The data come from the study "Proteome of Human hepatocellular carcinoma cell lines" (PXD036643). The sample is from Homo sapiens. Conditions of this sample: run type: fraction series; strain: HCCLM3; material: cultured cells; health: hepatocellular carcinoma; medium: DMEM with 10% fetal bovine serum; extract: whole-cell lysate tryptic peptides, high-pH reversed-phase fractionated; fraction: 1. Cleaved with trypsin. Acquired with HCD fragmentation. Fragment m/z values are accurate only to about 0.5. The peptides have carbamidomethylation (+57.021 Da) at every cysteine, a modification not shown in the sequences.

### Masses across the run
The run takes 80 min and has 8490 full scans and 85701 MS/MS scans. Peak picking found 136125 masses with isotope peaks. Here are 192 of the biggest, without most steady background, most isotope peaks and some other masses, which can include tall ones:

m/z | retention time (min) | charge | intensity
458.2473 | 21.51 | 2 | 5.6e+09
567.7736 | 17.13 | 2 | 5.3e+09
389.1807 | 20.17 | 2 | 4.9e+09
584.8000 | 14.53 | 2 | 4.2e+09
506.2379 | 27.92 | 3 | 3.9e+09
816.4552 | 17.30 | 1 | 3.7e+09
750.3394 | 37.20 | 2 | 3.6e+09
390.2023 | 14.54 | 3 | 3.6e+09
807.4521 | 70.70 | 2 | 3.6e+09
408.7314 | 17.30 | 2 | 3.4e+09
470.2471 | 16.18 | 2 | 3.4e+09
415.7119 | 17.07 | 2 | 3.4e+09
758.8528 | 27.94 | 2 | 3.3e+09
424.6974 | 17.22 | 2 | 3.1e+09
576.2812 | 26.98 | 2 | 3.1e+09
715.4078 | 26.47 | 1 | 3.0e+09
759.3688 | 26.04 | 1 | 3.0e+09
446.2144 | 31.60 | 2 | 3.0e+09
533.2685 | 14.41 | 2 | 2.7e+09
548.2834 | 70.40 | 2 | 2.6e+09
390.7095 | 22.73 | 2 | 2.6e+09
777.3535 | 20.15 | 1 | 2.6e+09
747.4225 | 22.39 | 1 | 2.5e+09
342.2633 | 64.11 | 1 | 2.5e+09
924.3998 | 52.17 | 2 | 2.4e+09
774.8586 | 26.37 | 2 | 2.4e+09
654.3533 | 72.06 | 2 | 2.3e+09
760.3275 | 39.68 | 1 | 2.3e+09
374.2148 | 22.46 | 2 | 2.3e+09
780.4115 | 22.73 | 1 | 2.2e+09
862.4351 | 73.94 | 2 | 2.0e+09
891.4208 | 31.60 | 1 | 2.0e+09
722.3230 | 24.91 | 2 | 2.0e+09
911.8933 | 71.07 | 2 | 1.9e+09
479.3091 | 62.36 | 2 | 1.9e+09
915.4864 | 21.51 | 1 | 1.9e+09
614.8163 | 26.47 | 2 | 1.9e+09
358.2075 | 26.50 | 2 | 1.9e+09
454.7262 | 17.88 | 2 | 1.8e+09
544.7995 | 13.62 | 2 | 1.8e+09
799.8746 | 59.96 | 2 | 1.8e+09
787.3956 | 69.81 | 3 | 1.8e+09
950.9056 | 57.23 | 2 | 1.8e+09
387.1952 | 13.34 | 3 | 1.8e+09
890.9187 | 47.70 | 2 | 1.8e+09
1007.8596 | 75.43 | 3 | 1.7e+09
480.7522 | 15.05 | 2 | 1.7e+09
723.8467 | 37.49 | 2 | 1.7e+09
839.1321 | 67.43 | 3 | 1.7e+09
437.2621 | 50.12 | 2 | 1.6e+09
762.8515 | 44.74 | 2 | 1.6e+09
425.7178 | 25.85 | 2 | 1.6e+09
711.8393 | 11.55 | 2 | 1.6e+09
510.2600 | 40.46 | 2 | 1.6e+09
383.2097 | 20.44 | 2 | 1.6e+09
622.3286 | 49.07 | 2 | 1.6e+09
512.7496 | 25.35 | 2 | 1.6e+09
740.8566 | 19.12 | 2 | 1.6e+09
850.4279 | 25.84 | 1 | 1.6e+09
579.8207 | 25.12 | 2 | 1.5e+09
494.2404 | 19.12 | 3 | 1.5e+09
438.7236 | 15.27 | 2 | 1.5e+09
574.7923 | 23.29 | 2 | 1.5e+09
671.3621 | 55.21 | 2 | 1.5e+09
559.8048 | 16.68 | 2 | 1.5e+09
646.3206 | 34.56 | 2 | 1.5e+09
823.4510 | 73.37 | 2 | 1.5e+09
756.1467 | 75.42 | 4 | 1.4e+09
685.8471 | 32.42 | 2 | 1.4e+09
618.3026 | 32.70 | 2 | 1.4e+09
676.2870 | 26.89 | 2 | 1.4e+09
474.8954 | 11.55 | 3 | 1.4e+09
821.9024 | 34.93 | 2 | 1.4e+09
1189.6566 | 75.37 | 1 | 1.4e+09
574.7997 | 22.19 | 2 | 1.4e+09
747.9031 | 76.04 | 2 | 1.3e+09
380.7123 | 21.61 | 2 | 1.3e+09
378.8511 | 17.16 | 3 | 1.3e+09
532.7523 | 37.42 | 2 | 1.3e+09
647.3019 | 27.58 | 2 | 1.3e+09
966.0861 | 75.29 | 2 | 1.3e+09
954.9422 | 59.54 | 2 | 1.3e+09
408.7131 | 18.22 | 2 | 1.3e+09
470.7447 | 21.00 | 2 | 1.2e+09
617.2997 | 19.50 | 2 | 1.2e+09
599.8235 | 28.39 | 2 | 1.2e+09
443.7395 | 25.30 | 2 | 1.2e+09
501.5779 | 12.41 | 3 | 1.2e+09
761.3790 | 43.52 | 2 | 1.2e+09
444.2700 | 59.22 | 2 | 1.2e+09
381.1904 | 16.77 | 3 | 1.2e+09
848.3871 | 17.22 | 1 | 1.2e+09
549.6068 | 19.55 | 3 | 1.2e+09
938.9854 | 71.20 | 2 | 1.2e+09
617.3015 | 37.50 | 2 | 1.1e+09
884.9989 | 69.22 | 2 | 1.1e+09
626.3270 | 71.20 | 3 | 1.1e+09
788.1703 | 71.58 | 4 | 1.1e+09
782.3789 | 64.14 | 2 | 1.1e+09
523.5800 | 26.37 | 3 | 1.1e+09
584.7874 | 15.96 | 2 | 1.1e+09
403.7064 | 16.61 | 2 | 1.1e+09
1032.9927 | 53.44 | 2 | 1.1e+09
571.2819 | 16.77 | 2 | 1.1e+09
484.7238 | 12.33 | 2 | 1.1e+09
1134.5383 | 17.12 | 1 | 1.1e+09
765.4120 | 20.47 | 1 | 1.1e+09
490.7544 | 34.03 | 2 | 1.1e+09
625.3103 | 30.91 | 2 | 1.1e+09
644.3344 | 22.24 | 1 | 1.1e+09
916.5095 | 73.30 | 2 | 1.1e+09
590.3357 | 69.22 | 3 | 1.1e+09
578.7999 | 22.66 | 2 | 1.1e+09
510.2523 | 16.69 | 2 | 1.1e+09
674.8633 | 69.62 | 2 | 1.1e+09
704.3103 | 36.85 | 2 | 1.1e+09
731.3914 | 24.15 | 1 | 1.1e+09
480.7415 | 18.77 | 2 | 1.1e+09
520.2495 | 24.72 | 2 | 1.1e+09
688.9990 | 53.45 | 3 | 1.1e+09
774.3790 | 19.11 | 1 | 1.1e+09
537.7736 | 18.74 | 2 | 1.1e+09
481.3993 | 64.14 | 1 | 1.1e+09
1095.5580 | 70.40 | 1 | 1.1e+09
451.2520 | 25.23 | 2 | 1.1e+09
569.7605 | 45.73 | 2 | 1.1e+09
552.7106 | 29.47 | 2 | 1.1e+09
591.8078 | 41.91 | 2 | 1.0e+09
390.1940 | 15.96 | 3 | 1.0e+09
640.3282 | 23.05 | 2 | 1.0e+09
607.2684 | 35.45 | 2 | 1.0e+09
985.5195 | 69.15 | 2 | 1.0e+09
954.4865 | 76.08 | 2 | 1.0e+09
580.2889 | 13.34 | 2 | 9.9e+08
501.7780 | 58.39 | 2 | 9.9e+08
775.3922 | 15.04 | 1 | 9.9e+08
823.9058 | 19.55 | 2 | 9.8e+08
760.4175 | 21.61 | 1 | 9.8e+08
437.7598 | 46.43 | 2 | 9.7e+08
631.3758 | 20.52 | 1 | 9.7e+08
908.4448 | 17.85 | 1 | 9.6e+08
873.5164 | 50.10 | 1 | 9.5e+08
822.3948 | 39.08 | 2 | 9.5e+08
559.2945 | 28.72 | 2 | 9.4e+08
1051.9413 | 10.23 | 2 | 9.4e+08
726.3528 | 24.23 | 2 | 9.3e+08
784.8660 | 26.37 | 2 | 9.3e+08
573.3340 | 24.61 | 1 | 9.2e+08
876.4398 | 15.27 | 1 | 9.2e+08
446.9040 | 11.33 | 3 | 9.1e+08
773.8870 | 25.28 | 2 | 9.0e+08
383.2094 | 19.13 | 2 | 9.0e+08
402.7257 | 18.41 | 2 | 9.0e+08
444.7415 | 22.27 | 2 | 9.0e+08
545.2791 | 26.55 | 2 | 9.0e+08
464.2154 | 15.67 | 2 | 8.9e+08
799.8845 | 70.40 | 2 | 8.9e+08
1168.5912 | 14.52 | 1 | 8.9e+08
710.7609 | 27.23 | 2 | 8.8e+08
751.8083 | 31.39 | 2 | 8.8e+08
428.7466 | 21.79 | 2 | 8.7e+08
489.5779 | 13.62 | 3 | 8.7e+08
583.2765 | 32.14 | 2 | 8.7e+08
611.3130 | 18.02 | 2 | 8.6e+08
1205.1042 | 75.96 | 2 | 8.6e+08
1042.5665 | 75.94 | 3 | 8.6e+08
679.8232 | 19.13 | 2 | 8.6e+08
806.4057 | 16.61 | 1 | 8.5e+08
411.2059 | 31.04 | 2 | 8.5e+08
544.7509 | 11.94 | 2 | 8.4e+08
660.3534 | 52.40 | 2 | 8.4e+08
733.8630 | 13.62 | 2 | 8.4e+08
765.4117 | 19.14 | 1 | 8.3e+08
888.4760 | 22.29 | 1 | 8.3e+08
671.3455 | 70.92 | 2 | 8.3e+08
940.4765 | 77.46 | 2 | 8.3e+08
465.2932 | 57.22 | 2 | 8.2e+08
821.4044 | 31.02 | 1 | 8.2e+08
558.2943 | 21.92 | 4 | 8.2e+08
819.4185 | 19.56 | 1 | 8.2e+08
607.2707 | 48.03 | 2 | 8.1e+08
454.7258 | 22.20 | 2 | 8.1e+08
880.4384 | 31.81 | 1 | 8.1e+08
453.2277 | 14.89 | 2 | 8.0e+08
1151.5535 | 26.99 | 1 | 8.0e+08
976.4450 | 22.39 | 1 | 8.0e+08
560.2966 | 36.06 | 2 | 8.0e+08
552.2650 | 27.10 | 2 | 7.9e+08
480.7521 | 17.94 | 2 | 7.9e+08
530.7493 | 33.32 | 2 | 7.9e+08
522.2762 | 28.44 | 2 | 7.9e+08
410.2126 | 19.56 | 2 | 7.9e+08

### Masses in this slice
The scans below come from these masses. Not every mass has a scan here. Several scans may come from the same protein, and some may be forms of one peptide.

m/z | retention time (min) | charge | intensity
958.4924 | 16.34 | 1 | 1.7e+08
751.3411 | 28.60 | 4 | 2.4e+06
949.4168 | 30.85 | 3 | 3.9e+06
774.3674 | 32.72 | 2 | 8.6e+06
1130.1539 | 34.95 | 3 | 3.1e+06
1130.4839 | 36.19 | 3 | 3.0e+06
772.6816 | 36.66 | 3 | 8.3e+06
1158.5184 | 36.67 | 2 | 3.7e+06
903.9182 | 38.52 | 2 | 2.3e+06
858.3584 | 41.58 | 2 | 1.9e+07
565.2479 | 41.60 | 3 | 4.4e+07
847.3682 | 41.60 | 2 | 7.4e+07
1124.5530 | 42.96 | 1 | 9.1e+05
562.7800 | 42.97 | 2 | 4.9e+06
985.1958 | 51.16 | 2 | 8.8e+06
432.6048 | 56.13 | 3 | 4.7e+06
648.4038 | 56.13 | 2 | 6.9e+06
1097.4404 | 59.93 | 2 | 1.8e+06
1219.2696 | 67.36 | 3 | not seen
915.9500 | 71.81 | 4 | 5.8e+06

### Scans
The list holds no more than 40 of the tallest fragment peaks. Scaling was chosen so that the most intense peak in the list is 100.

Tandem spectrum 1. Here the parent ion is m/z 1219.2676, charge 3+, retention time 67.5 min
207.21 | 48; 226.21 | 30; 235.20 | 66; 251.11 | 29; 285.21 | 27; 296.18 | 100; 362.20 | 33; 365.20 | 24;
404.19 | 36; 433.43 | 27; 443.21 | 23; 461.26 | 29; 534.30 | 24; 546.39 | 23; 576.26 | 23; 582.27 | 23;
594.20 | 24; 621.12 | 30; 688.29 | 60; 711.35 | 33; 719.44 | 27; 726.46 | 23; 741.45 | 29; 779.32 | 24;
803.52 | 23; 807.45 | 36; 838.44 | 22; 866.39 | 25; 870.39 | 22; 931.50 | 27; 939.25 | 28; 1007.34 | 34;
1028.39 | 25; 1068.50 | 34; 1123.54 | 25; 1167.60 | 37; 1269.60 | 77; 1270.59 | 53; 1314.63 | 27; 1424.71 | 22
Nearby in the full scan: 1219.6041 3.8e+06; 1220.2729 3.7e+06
Candidate: VTLFLHNNEVFHEPHIADSWPQLQDHFSAVK
Estimated probability: 90%
Marked peaks:
404.19: y4
688.29: y6 +HF
803.52: y7 +D
931.50: y8 +Q
1269.60: y11 +PQL
1028.39: y26+++
461.26: b4
711.35: b6 +LH
1068.50: b9 +NNE
1167.60: b10 +V
1314.63: b11 +F
726.46: b12++ +H
534.30: y5-NH3
296.18: b3-H2O
443.21: b4-H2O
807.45: b7-H2O
546.39: a5
1270.59: y11 isotope

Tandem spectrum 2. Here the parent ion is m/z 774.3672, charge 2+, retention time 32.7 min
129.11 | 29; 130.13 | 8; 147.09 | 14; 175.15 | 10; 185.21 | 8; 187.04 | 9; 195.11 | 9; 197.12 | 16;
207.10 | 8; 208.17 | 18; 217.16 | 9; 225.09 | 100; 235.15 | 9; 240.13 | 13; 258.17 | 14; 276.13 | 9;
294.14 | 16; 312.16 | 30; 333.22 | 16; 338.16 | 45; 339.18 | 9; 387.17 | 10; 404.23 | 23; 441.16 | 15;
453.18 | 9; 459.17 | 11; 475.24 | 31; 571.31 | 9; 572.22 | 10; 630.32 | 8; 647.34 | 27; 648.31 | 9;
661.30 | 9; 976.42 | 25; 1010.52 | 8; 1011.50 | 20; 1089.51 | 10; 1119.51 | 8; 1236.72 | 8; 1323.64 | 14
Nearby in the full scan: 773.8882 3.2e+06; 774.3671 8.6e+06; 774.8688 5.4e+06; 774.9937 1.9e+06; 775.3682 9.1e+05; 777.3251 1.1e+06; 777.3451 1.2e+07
Candidate: SHSFIGEESVAAGEK
Estimated probability: 99%
Marked peaks:
147.09: y1 +K
276.13: y2 +E
333.22: y3 +G
404.23: y4 +A
475.24: y5 +A
661.30: y7 +SV
976.42: y10 +GEE
1089.51: y11 +I
1236.72: y12 +F
1323.64: y13 +S
225.09: b2 +SH
312.16: b3 +S
459.17: b4 +F
572.22: b5 +I
129.11: y1-H2O
258.17: y2-H2O
387.17: y4-NH3
207.10: b2-H2O
294.14: b3-H2O
441.16: b4-H2O
197.12: a2

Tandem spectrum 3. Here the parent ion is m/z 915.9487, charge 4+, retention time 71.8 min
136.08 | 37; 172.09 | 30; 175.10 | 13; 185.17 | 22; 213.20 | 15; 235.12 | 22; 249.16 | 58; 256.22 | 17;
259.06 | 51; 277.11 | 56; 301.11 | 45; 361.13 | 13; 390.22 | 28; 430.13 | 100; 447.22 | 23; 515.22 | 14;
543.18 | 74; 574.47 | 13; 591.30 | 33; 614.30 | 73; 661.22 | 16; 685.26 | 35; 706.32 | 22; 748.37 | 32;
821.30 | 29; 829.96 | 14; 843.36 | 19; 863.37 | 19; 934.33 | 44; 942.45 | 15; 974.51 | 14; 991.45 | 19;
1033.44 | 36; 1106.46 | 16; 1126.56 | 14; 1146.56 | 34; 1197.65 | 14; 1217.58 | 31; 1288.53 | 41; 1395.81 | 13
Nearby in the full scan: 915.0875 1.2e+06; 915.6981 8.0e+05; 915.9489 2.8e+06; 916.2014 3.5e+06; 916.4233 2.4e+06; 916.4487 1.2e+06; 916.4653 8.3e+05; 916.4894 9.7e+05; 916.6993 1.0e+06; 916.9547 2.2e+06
Candidate: LYLVFPHDSSALSNSFHHLQLFDQDSSNVVSR at M+1
Estimated probability: 80%
Also possible: LYLVFPHDSSALSN[+0.9840]SFHHLQLFDQDSSNVVSR (5%)
Marked peaks (best match):
175.10: y1 +R
361.13: y3 +VS
574.47: y5 +NV
661.22: y6 +S
748.37: y7 +S
863.37: y8 +D
991.45: y9 +Q
1106.46: y10 +D
706.32: y18+++
1395.81: y25++
277.11: b2 +LY
390.22: b3 +L
685.26: b18+++
974.51: y9-NH3
259.06: b2-H2O
249.16: a2
136.08: imm. Y

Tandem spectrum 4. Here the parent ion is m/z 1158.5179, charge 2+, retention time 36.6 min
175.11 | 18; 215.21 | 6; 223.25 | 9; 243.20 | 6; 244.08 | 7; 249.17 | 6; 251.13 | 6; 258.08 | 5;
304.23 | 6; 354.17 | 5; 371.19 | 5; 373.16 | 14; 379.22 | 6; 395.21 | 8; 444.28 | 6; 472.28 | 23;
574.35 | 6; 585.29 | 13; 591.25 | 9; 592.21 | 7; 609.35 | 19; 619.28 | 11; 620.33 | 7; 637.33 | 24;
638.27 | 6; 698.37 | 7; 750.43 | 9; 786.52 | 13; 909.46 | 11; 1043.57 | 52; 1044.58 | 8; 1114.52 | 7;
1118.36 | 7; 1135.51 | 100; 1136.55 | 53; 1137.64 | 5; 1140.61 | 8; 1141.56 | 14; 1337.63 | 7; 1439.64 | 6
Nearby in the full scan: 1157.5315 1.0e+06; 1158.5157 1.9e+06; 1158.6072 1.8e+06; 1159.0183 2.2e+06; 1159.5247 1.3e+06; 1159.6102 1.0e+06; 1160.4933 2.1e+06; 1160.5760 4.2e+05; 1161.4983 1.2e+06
Candidate: ELEQHIQTSDPENFQSEER
Estimated probability: 90%
Marked peaks:
175.11: y1 +R
304.23: y2 +E
909.46: y7
1135.51: y9 +PE
1337.63: y11 +SD
243.20: b2 +EL
637.33: b5 +EQH
750.43: b6 +I
591.25: b10++
354.17: b3-H2O
619.28: b5-H2O
215.21: a2
472.28: a4
609.35: a5
638.27: b5 isotope
1136.55: y9 isotope

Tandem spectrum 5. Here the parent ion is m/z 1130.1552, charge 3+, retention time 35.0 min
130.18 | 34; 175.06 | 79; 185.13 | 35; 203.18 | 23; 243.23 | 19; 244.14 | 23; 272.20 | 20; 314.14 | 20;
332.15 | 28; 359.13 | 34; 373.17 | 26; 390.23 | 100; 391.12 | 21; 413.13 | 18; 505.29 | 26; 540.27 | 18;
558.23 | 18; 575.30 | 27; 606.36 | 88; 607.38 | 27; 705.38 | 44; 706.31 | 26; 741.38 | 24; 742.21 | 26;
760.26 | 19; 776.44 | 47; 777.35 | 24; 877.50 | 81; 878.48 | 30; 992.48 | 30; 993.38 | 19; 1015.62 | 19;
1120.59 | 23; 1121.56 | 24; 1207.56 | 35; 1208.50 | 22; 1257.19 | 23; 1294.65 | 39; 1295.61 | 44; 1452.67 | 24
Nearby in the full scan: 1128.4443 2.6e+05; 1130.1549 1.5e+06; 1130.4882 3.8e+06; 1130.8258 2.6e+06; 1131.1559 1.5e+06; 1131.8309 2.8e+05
Candidate: TTSEDNEVFGEADANQNNGTSSQDTAVTDSKR
Estimated probability: 90%
Marked peaks:
390.23: y3 +SKR
505.29: y4 +D
606.36: y5 +T
705.38: y6 +V
776.44: y7 +A
877.50: y8 +T
992.48: y9 +D
1120.59: y10 +Q
1207.56: y11 +S
1294.65: y12 +S
1452.67: y14 +GT
1257.19: y24++
203.18: b2 +TT
373.17: y3-NH3
185.13: b2-H2O
272.20: b3-H2O
760.26: b7-NH3
175.06: y1 or a2
391.12: y3 isotope
607.38: y5 isotope
706.31: y6 isotope
878.48: y8 isotope
993.38: y9 isotope
1208.50: y11 isotope

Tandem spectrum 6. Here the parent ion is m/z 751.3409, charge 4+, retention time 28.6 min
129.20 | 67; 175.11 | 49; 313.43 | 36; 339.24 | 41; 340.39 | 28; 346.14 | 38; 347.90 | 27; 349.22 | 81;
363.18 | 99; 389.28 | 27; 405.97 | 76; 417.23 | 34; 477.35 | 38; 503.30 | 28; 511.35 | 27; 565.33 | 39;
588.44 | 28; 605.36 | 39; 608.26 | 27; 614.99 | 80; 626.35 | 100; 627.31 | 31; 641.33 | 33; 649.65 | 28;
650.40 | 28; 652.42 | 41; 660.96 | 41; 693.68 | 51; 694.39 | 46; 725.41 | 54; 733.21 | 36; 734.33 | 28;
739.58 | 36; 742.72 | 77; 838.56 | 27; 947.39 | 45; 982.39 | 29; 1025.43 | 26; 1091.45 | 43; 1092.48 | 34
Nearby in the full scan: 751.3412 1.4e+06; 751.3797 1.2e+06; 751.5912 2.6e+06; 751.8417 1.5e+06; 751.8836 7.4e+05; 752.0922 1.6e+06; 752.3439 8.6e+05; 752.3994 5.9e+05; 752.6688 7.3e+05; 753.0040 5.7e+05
Candidate: RKPEDVLDDDDAGS[+79.9663]APLKSSGQHQNDK
Estimated probability: 35%
Also possible: RKPEDVLDDDDAGSAPLKS[+79.9663]SGQHQNDK (25%); RKPEDVLDDDDAGSAPLKSS[+79.9663]GQHQNDK (25%)
Marked peaks (best match):
641.33: y5
1025.43: y19++
511.35: b4
626.35: b5 +D
725.41: b6 +V
363.18: b6++
838.56: b7 +L
477.35: b8++ +D
649.65: b11++ +DDD
982.39: y9-H2O
608.26: b5-H2O
129.20: a1 or y1-H2O
627.31: b5 isotope

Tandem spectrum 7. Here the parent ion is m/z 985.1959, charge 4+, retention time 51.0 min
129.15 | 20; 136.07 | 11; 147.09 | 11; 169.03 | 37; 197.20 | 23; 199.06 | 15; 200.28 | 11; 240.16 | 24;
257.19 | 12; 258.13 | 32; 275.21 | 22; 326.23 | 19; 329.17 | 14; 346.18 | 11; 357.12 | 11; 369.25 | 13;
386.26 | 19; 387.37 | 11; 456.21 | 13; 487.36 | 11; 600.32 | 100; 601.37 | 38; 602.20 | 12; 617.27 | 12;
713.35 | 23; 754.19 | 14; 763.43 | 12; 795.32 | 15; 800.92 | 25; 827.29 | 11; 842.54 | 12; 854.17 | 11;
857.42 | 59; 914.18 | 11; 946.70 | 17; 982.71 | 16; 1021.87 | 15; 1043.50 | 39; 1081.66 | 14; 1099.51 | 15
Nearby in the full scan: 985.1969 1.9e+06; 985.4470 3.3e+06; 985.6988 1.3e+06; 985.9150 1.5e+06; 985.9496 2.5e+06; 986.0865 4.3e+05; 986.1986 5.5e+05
Candidate: none found

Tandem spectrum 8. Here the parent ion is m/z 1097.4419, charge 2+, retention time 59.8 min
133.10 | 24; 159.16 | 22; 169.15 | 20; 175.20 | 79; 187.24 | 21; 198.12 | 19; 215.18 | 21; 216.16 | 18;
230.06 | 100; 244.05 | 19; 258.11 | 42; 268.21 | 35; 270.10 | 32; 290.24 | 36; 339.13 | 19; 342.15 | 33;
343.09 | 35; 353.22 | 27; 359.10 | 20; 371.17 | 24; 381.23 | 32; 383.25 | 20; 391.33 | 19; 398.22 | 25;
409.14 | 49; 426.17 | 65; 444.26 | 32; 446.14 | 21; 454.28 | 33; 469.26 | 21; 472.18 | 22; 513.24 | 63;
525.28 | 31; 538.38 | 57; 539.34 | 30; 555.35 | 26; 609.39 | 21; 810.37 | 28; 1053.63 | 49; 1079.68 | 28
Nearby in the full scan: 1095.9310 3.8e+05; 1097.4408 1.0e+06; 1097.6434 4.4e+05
Candidate: NTFTAWSDEESDYEIDDR at M+1
Estimated probability: 45%
Also possible: DNLTLWTSDQQDDDGGEGNN (20%)
Marked peaks (best match):
175.20: y1 +R
290.24: y2 +D
810.37: y6
198.12: b2-H2O
446.14: b4-H2O
159.16: imm. W

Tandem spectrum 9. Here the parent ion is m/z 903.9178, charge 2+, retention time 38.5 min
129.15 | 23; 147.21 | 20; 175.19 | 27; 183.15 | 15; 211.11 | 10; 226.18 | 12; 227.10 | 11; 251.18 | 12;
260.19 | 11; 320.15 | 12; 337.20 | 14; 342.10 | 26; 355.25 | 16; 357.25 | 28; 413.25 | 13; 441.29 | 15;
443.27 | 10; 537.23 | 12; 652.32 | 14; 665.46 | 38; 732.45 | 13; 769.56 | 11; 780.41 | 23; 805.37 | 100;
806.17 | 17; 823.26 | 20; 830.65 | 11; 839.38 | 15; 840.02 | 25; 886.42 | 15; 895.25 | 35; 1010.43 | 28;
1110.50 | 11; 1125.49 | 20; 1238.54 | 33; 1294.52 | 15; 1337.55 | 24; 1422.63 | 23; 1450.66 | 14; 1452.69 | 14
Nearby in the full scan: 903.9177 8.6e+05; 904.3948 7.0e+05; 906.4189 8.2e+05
Candidate: KPEDVLDDDDAGSAPLK with a sodium ion in place of a proton (+21.982 Da) (unlocalised)
Estimated probability: 90%
Marked peaks:
147.21: y1 +K
260.19: y2 +L
357.25: y3 +P
1010.43: y10
1125.49: y11 +D
1238.54: y12 +L
1337.55: y13 +V
1452.69: y14 +D
840.02: y16++ +PE
226.18: b2 +KP
355.25: b3 +E
1450.66: b14
129.15: y1-H2O
337.20: b3-H2O
665.46: b6-NH3
1422.63: a14
780.41: y8 or b7-NH3
895.25: p-H2O++

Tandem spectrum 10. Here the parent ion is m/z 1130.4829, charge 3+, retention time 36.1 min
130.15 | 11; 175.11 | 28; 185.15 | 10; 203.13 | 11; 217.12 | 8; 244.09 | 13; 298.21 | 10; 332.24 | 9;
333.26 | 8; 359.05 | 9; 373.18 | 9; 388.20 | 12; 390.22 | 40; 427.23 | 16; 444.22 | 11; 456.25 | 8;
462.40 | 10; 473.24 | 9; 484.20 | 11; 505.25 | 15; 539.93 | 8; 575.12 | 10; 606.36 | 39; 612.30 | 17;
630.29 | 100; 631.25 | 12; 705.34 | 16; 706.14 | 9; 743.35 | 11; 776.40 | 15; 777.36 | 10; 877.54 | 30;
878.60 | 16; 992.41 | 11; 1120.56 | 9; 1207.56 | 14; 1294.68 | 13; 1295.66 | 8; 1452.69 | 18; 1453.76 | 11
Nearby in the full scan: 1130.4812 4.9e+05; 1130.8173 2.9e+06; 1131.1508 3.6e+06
Relative to scan 5, this peptide measures about 0.98 Da heavier. The peaks in common include that scan's y6, y7, y8, y9, y10, y11, y12 and y14.
Candidate: TTSEDNEVFGEADANQNN[+0.9840]GTSSQDTAVTDSKR
Estimated probability: 65%
Also possible: TTSEDNEVFGEADAN[+0.9840]QNNGTSSQDTAVTDSKR (10%); TTSEDNEVFGEADANQN[+0.9840]NGTSSQDTAVTDSKR (5%)
Marked peaks (best match):
175.11: y1 +R
390.22: y3 +SK
505.25: y4 +D
606.36: y5 +T
705.34: y6 +V
776.40: y7 +A
877.54: y8 +T
992.41: y9 +D
1120.56: y10 +Q
1207.56: y11 +S
1294.68: y12 +S
1452.69: y14 +GT
203.13: b2 +TT
373.18: y3-NH3
185.15: b2-H2O
630.29: b6-H2O
706.14: y6 isotope
878.60: y8 isotope
1295.66: y12 isotope
1453.76: y14 isotope

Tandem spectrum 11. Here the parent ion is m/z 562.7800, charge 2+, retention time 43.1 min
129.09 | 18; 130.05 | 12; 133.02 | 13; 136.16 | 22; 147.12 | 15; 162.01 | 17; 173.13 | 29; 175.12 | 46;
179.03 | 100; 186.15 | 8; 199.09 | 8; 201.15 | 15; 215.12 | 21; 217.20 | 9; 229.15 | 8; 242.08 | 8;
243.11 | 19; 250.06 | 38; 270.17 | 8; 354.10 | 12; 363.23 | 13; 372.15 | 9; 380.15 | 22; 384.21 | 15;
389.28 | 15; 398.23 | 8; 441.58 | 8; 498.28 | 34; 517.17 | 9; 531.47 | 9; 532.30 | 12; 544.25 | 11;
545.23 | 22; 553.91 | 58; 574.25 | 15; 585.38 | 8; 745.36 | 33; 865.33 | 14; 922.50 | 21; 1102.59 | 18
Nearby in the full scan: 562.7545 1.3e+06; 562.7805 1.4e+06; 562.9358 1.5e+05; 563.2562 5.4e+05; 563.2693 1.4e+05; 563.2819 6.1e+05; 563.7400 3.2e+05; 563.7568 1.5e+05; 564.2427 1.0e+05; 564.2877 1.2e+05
Candidate: EIDGGLETLR with a sodium ion in place of a proton (+21.982 Da); the site is not settled
Estimated probability: 90%
Marked peaks:
175.12: y1 +R
389.28: y3 +TL
745.36: y7
498.28: y9++ +ID[+21.9819]
243.11: b2 +EI
380.15: b3 +D[+21.9819]
270.17: y2-H2O
372.15: y3-NH3
865.33: y8-NH3
215.12: a2
553.91: p-H2O++

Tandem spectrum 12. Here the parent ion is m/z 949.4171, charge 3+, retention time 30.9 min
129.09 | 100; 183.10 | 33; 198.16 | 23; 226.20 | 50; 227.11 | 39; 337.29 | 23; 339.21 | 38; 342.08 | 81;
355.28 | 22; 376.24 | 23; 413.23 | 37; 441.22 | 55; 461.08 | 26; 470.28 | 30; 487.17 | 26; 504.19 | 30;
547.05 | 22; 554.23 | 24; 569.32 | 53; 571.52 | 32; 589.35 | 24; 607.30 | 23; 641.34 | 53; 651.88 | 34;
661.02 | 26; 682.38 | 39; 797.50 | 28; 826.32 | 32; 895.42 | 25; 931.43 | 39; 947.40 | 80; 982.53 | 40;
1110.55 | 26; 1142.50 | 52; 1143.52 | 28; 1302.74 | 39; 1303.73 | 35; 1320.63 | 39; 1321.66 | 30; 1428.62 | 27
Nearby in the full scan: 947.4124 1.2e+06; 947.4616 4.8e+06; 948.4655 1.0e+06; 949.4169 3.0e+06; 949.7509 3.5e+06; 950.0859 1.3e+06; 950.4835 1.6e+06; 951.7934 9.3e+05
Candidate: KPEDVLDDDDAGSAPLKSS[+79.9663]GQHQNDK
Estimated probability: 75%
Also possible: KPEDVLDDDDAGSAPLKS[+79.9663]SGQHQNDK (20%)
Marked peaks (best match):
376.24: y3 +NDK
504.19: y4 +Q
641.34: y5 +H
826.32: y7 +GQ
1321.66: y11
226.20: b2 +KP
355.28: b3 +E
470.28: b4 +D
569.32: b5 +V
682.38: b6 +L
342.08: b6++
797.50: b7 +D
1142.50: b10 +DDD
1428.62: b14
129.09: y1-H2O
487.17: y4-NH3
982.53: y9-H3PO4
1110.55: y10-H3PO4
1320.63: y12-H3PO4
337.29: b3-H2O
198.16: a2
607.30: b11++ or y17+++
661.02: y12-H3PO4++ or b20-H3PO4+++
895.42: y8-H3PO4 or b8-NH3
1143.52: b10 isotope

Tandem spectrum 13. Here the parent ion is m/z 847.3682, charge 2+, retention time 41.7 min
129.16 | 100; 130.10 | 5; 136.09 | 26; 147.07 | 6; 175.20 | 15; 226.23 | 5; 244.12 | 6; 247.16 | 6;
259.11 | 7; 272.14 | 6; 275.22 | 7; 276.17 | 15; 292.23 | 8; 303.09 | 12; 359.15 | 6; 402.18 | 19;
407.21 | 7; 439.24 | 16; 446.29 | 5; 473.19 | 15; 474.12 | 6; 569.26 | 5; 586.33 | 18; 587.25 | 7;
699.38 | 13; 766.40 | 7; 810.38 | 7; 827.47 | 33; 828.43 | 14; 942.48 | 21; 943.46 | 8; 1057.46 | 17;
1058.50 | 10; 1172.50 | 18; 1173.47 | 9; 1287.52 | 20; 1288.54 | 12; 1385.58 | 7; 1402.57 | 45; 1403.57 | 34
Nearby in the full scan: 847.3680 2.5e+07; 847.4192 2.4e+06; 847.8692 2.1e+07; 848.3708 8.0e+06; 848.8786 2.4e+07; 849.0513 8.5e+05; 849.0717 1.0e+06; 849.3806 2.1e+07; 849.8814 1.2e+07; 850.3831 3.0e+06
Candidate: YKDDDDDQLFYTR
Estimated probability: 99%
Marked peaks:
175.20: y1 +R
276.17: y2 +T
439.24: y3 +Y
586.33: y4 +F
699.38: y5 +L
827.47: y6 +Q
942.48: y7 +D
1057.46: y8 +D
1172.50: y9 +D
1287.52: y10 +D
1402.57: y11 +D
292.23: b2 +YK
407.21: b3 +D
259.11: y2-NH3
569.26: y4-NH3
810.38: y6-NH3
1385.58: y11-NH3
275.22: b2-NH3
587.25: y4 isotope
828.43: y6 isotope
943.46: y7 isotope
1058.50: y8 isotope
1173.47: y9 isotope
1288.54: y10 isotope
1403.57: y11 isotope

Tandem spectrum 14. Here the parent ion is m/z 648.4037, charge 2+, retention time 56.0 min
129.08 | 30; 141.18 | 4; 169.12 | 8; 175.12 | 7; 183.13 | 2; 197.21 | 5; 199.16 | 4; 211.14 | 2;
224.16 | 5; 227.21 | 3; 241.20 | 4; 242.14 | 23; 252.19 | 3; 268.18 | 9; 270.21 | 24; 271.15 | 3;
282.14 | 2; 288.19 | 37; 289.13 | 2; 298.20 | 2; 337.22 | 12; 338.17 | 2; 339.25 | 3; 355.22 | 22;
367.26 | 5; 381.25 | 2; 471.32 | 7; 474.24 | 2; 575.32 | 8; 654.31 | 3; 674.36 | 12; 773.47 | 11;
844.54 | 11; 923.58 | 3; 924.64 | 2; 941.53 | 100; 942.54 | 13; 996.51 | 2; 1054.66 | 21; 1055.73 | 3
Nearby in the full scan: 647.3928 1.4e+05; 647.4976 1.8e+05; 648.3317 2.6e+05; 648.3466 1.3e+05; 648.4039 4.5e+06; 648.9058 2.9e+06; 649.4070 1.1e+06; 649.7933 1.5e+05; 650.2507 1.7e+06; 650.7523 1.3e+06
Candidate: LKLPAVVTADLR
Estimated probability: 99%
Marked peaks:
175.12: y1 +R
288.19: y2 +L
474.24: y4 +AD
575.32: y5 +T
674.36: y6 +V
773.47: y7 +V
844.54: y8 +A
941.53: y9 +P
471.32: y9++
1054.66: y10 +L
242.14: b2 +LK
355.22: b3 +L
270.21: y2-H2O
923.58: y9-H2O
224.16: b2-H2O
337.22: b3-H2O
942.54: y9 isotope
1055.73: y10 isotope

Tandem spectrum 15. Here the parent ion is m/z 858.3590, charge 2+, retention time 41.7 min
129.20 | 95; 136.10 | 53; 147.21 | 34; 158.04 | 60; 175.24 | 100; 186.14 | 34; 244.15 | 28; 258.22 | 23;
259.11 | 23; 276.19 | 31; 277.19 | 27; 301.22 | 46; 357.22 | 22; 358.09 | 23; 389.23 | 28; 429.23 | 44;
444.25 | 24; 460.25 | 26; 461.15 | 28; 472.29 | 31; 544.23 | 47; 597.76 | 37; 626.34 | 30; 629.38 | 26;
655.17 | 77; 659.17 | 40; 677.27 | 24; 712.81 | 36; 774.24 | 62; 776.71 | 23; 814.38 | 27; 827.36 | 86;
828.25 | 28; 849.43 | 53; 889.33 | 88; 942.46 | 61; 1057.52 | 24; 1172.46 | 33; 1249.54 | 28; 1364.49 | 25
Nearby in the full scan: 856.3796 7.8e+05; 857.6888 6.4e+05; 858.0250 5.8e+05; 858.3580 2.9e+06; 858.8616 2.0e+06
Relative to scan 13, this peptide measures about 21.98 Da heavier. Recurring here: that scan's y1, y2, y6, y7, y8 and y9. Shifted by that mass: that scan's b3 to 429.23.
Candidate: YKDDDDDQLFYTR + a sodium ion in place of a proton (+21.982 Da) (site open)
Estimated probability: 90%
Marked peaks:
175.24: y1 +R
276.19: y2 +T
827.36: y6
942.46: y7 +D
1057.52: y8 +D
1172.46: y9 +D
712.81: y11++ +D[+21.9819]D
776.71: y12++ +K
429.23: b3 +YKD[+21.9819]
544.23: b4 +D
659.17: b5 +D
774.24: b6 +D
889.33: b7 +D
258.22: y2-H2O
1249.54: a10
849.43: p-H2O++
828.25: y6 isotope

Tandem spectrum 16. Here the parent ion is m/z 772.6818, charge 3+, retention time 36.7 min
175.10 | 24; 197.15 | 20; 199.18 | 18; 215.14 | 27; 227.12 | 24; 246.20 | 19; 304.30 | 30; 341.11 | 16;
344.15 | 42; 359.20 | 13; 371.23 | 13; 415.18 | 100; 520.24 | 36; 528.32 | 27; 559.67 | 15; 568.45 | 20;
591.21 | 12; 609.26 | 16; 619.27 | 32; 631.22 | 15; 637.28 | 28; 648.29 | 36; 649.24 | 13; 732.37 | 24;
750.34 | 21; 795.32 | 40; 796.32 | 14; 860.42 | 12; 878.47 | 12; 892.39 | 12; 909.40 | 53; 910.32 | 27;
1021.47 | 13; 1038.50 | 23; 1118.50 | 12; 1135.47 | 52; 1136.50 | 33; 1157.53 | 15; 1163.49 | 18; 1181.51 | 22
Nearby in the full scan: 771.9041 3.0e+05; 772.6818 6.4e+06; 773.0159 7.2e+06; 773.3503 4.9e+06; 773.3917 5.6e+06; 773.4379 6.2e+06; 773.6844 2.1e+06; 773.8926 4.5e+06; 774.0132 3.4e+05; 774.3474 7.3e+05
Same neutral mass as scan 4, at another charge and at about the same time. The peaks in common include that scan's b5, b6, b10++, y1, y7 and y9.
Candidate: ELEQHIQTSDPENFQSEER
Estimated probability: 99%
Marked peaks:
175.10: y1 +R
520.24: y4 +SEE
648.29: y5 +Q
795.32: y6 +F
909.40: y7 +N
1038.50: y8 +E
1135.47: y9 +P
568.45: y9++
637.28: b5
750.34: b6 +I
878.47: b7 +Q
1181.51: b10 +TSD
591.21: b10++
415.18: y3-H2O
892.39: y7-NH3
1021.47: y8-NH3
1118.50: y9-NH3
619.27: b5-H2O
732.37: b6-H2O
860.42: b7-H2O
1163.49: b10-H2O
215.14: a2
344.15: a3
609.26: a5
649.24: y5 isotope
796.32: y6 isotope
910.32: y7 isotope
1136.50: y9 isotope

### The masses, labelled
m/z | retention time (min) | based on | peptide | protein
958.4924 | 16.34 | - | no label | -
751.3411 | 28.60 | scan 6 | RKPEDVLDDDDAGS[+79.9663]APLKSSGQHQNDK (site uncertain) | BSG
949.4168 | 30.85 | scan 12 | KPEDVLDDDDAGSAPLKSS[+79.9663]GQHQNDK (site uncertain) | BSG
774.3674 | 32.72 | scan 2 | SHSFIGEESVAAGEK | IMPA1
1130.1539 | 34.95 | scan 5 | TTSEDNEVFGEADANQNNGTSSQDTAVTDSKR | MBP
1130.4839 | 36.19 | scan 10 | TTSEDNEVFGEADANQNN[+0.9840]GTSSQDTAVTDSKR (site uncertain) | MBP
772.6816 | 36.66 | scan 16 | ELEQHIQTSDPENFQSEER | USP47
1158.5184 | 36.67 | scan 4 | ELEQHIQTSDPENFQSEER | USP47
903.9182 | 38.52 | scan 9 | KPEDVLDDDDAGSAPLK + a sodium ion in place of a proton (+21.982 Da) (site open) | BSG
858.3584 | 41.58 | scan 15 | YKDDDDDQLFYTR with a sodium ion in place of a proton (+21.982 Da) (unlocalised) | PLOD3
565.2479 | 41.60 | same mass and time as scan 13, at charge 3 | YKDDDDDQLFYTR | PLOD3
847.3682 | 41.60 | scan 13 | YKDDDDDQLFYTR | PLOD3
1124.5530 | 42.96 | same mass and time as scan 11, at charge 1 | EIDGGLETLR and a sodium ion in place of a proton (+21.982 Da), position not fixed by the fragments | ETFB
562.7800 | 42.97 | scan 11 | EIDGGLETLR with a sodium ion in place of a proton (+21.982 Da) (unlocalised) | ETFB
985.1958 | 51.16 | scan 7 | no label | -
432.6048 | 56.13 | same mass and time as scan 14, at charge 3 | LKLPAVVTADLR | ETFB
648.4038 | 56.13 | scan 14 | LKLPAVVTADLR | ETFB
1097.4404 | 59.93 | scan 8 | NTFTAWSDEESDYEIDDR at M+1 (only a guess) | LARP1, if the peptide is right
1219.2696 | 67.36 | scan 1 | VTLFLHNNEVFHEPHIADSWPQLQDHFSAVK | PLOD3
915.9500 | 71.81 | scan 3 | LYLVFPHDSSALSNSFHHLQLFDQDSSNVVSR at M+1 (modification uncertain) | TBC1D17

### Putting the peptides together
- Scans 1, 13 and 15: 2 peptides of Multifunctional procollagen lysine hydroxylase and glycosyltransferase LH3 (PLOD3, O60568). These scans cover residues 185-197 and 328-358 of its 738 residues.
- Scans 6, 9 and 12: 3 peptides of Basigin (BSG, P35613). These scans cover residues 349-375 of its 385 residues.
- Scans 11 and 14: 2 peptides of Electron transfer flavoprotein subunit beta (ETFB, P38117). These scans cover residues 165-186 of its 255 residues.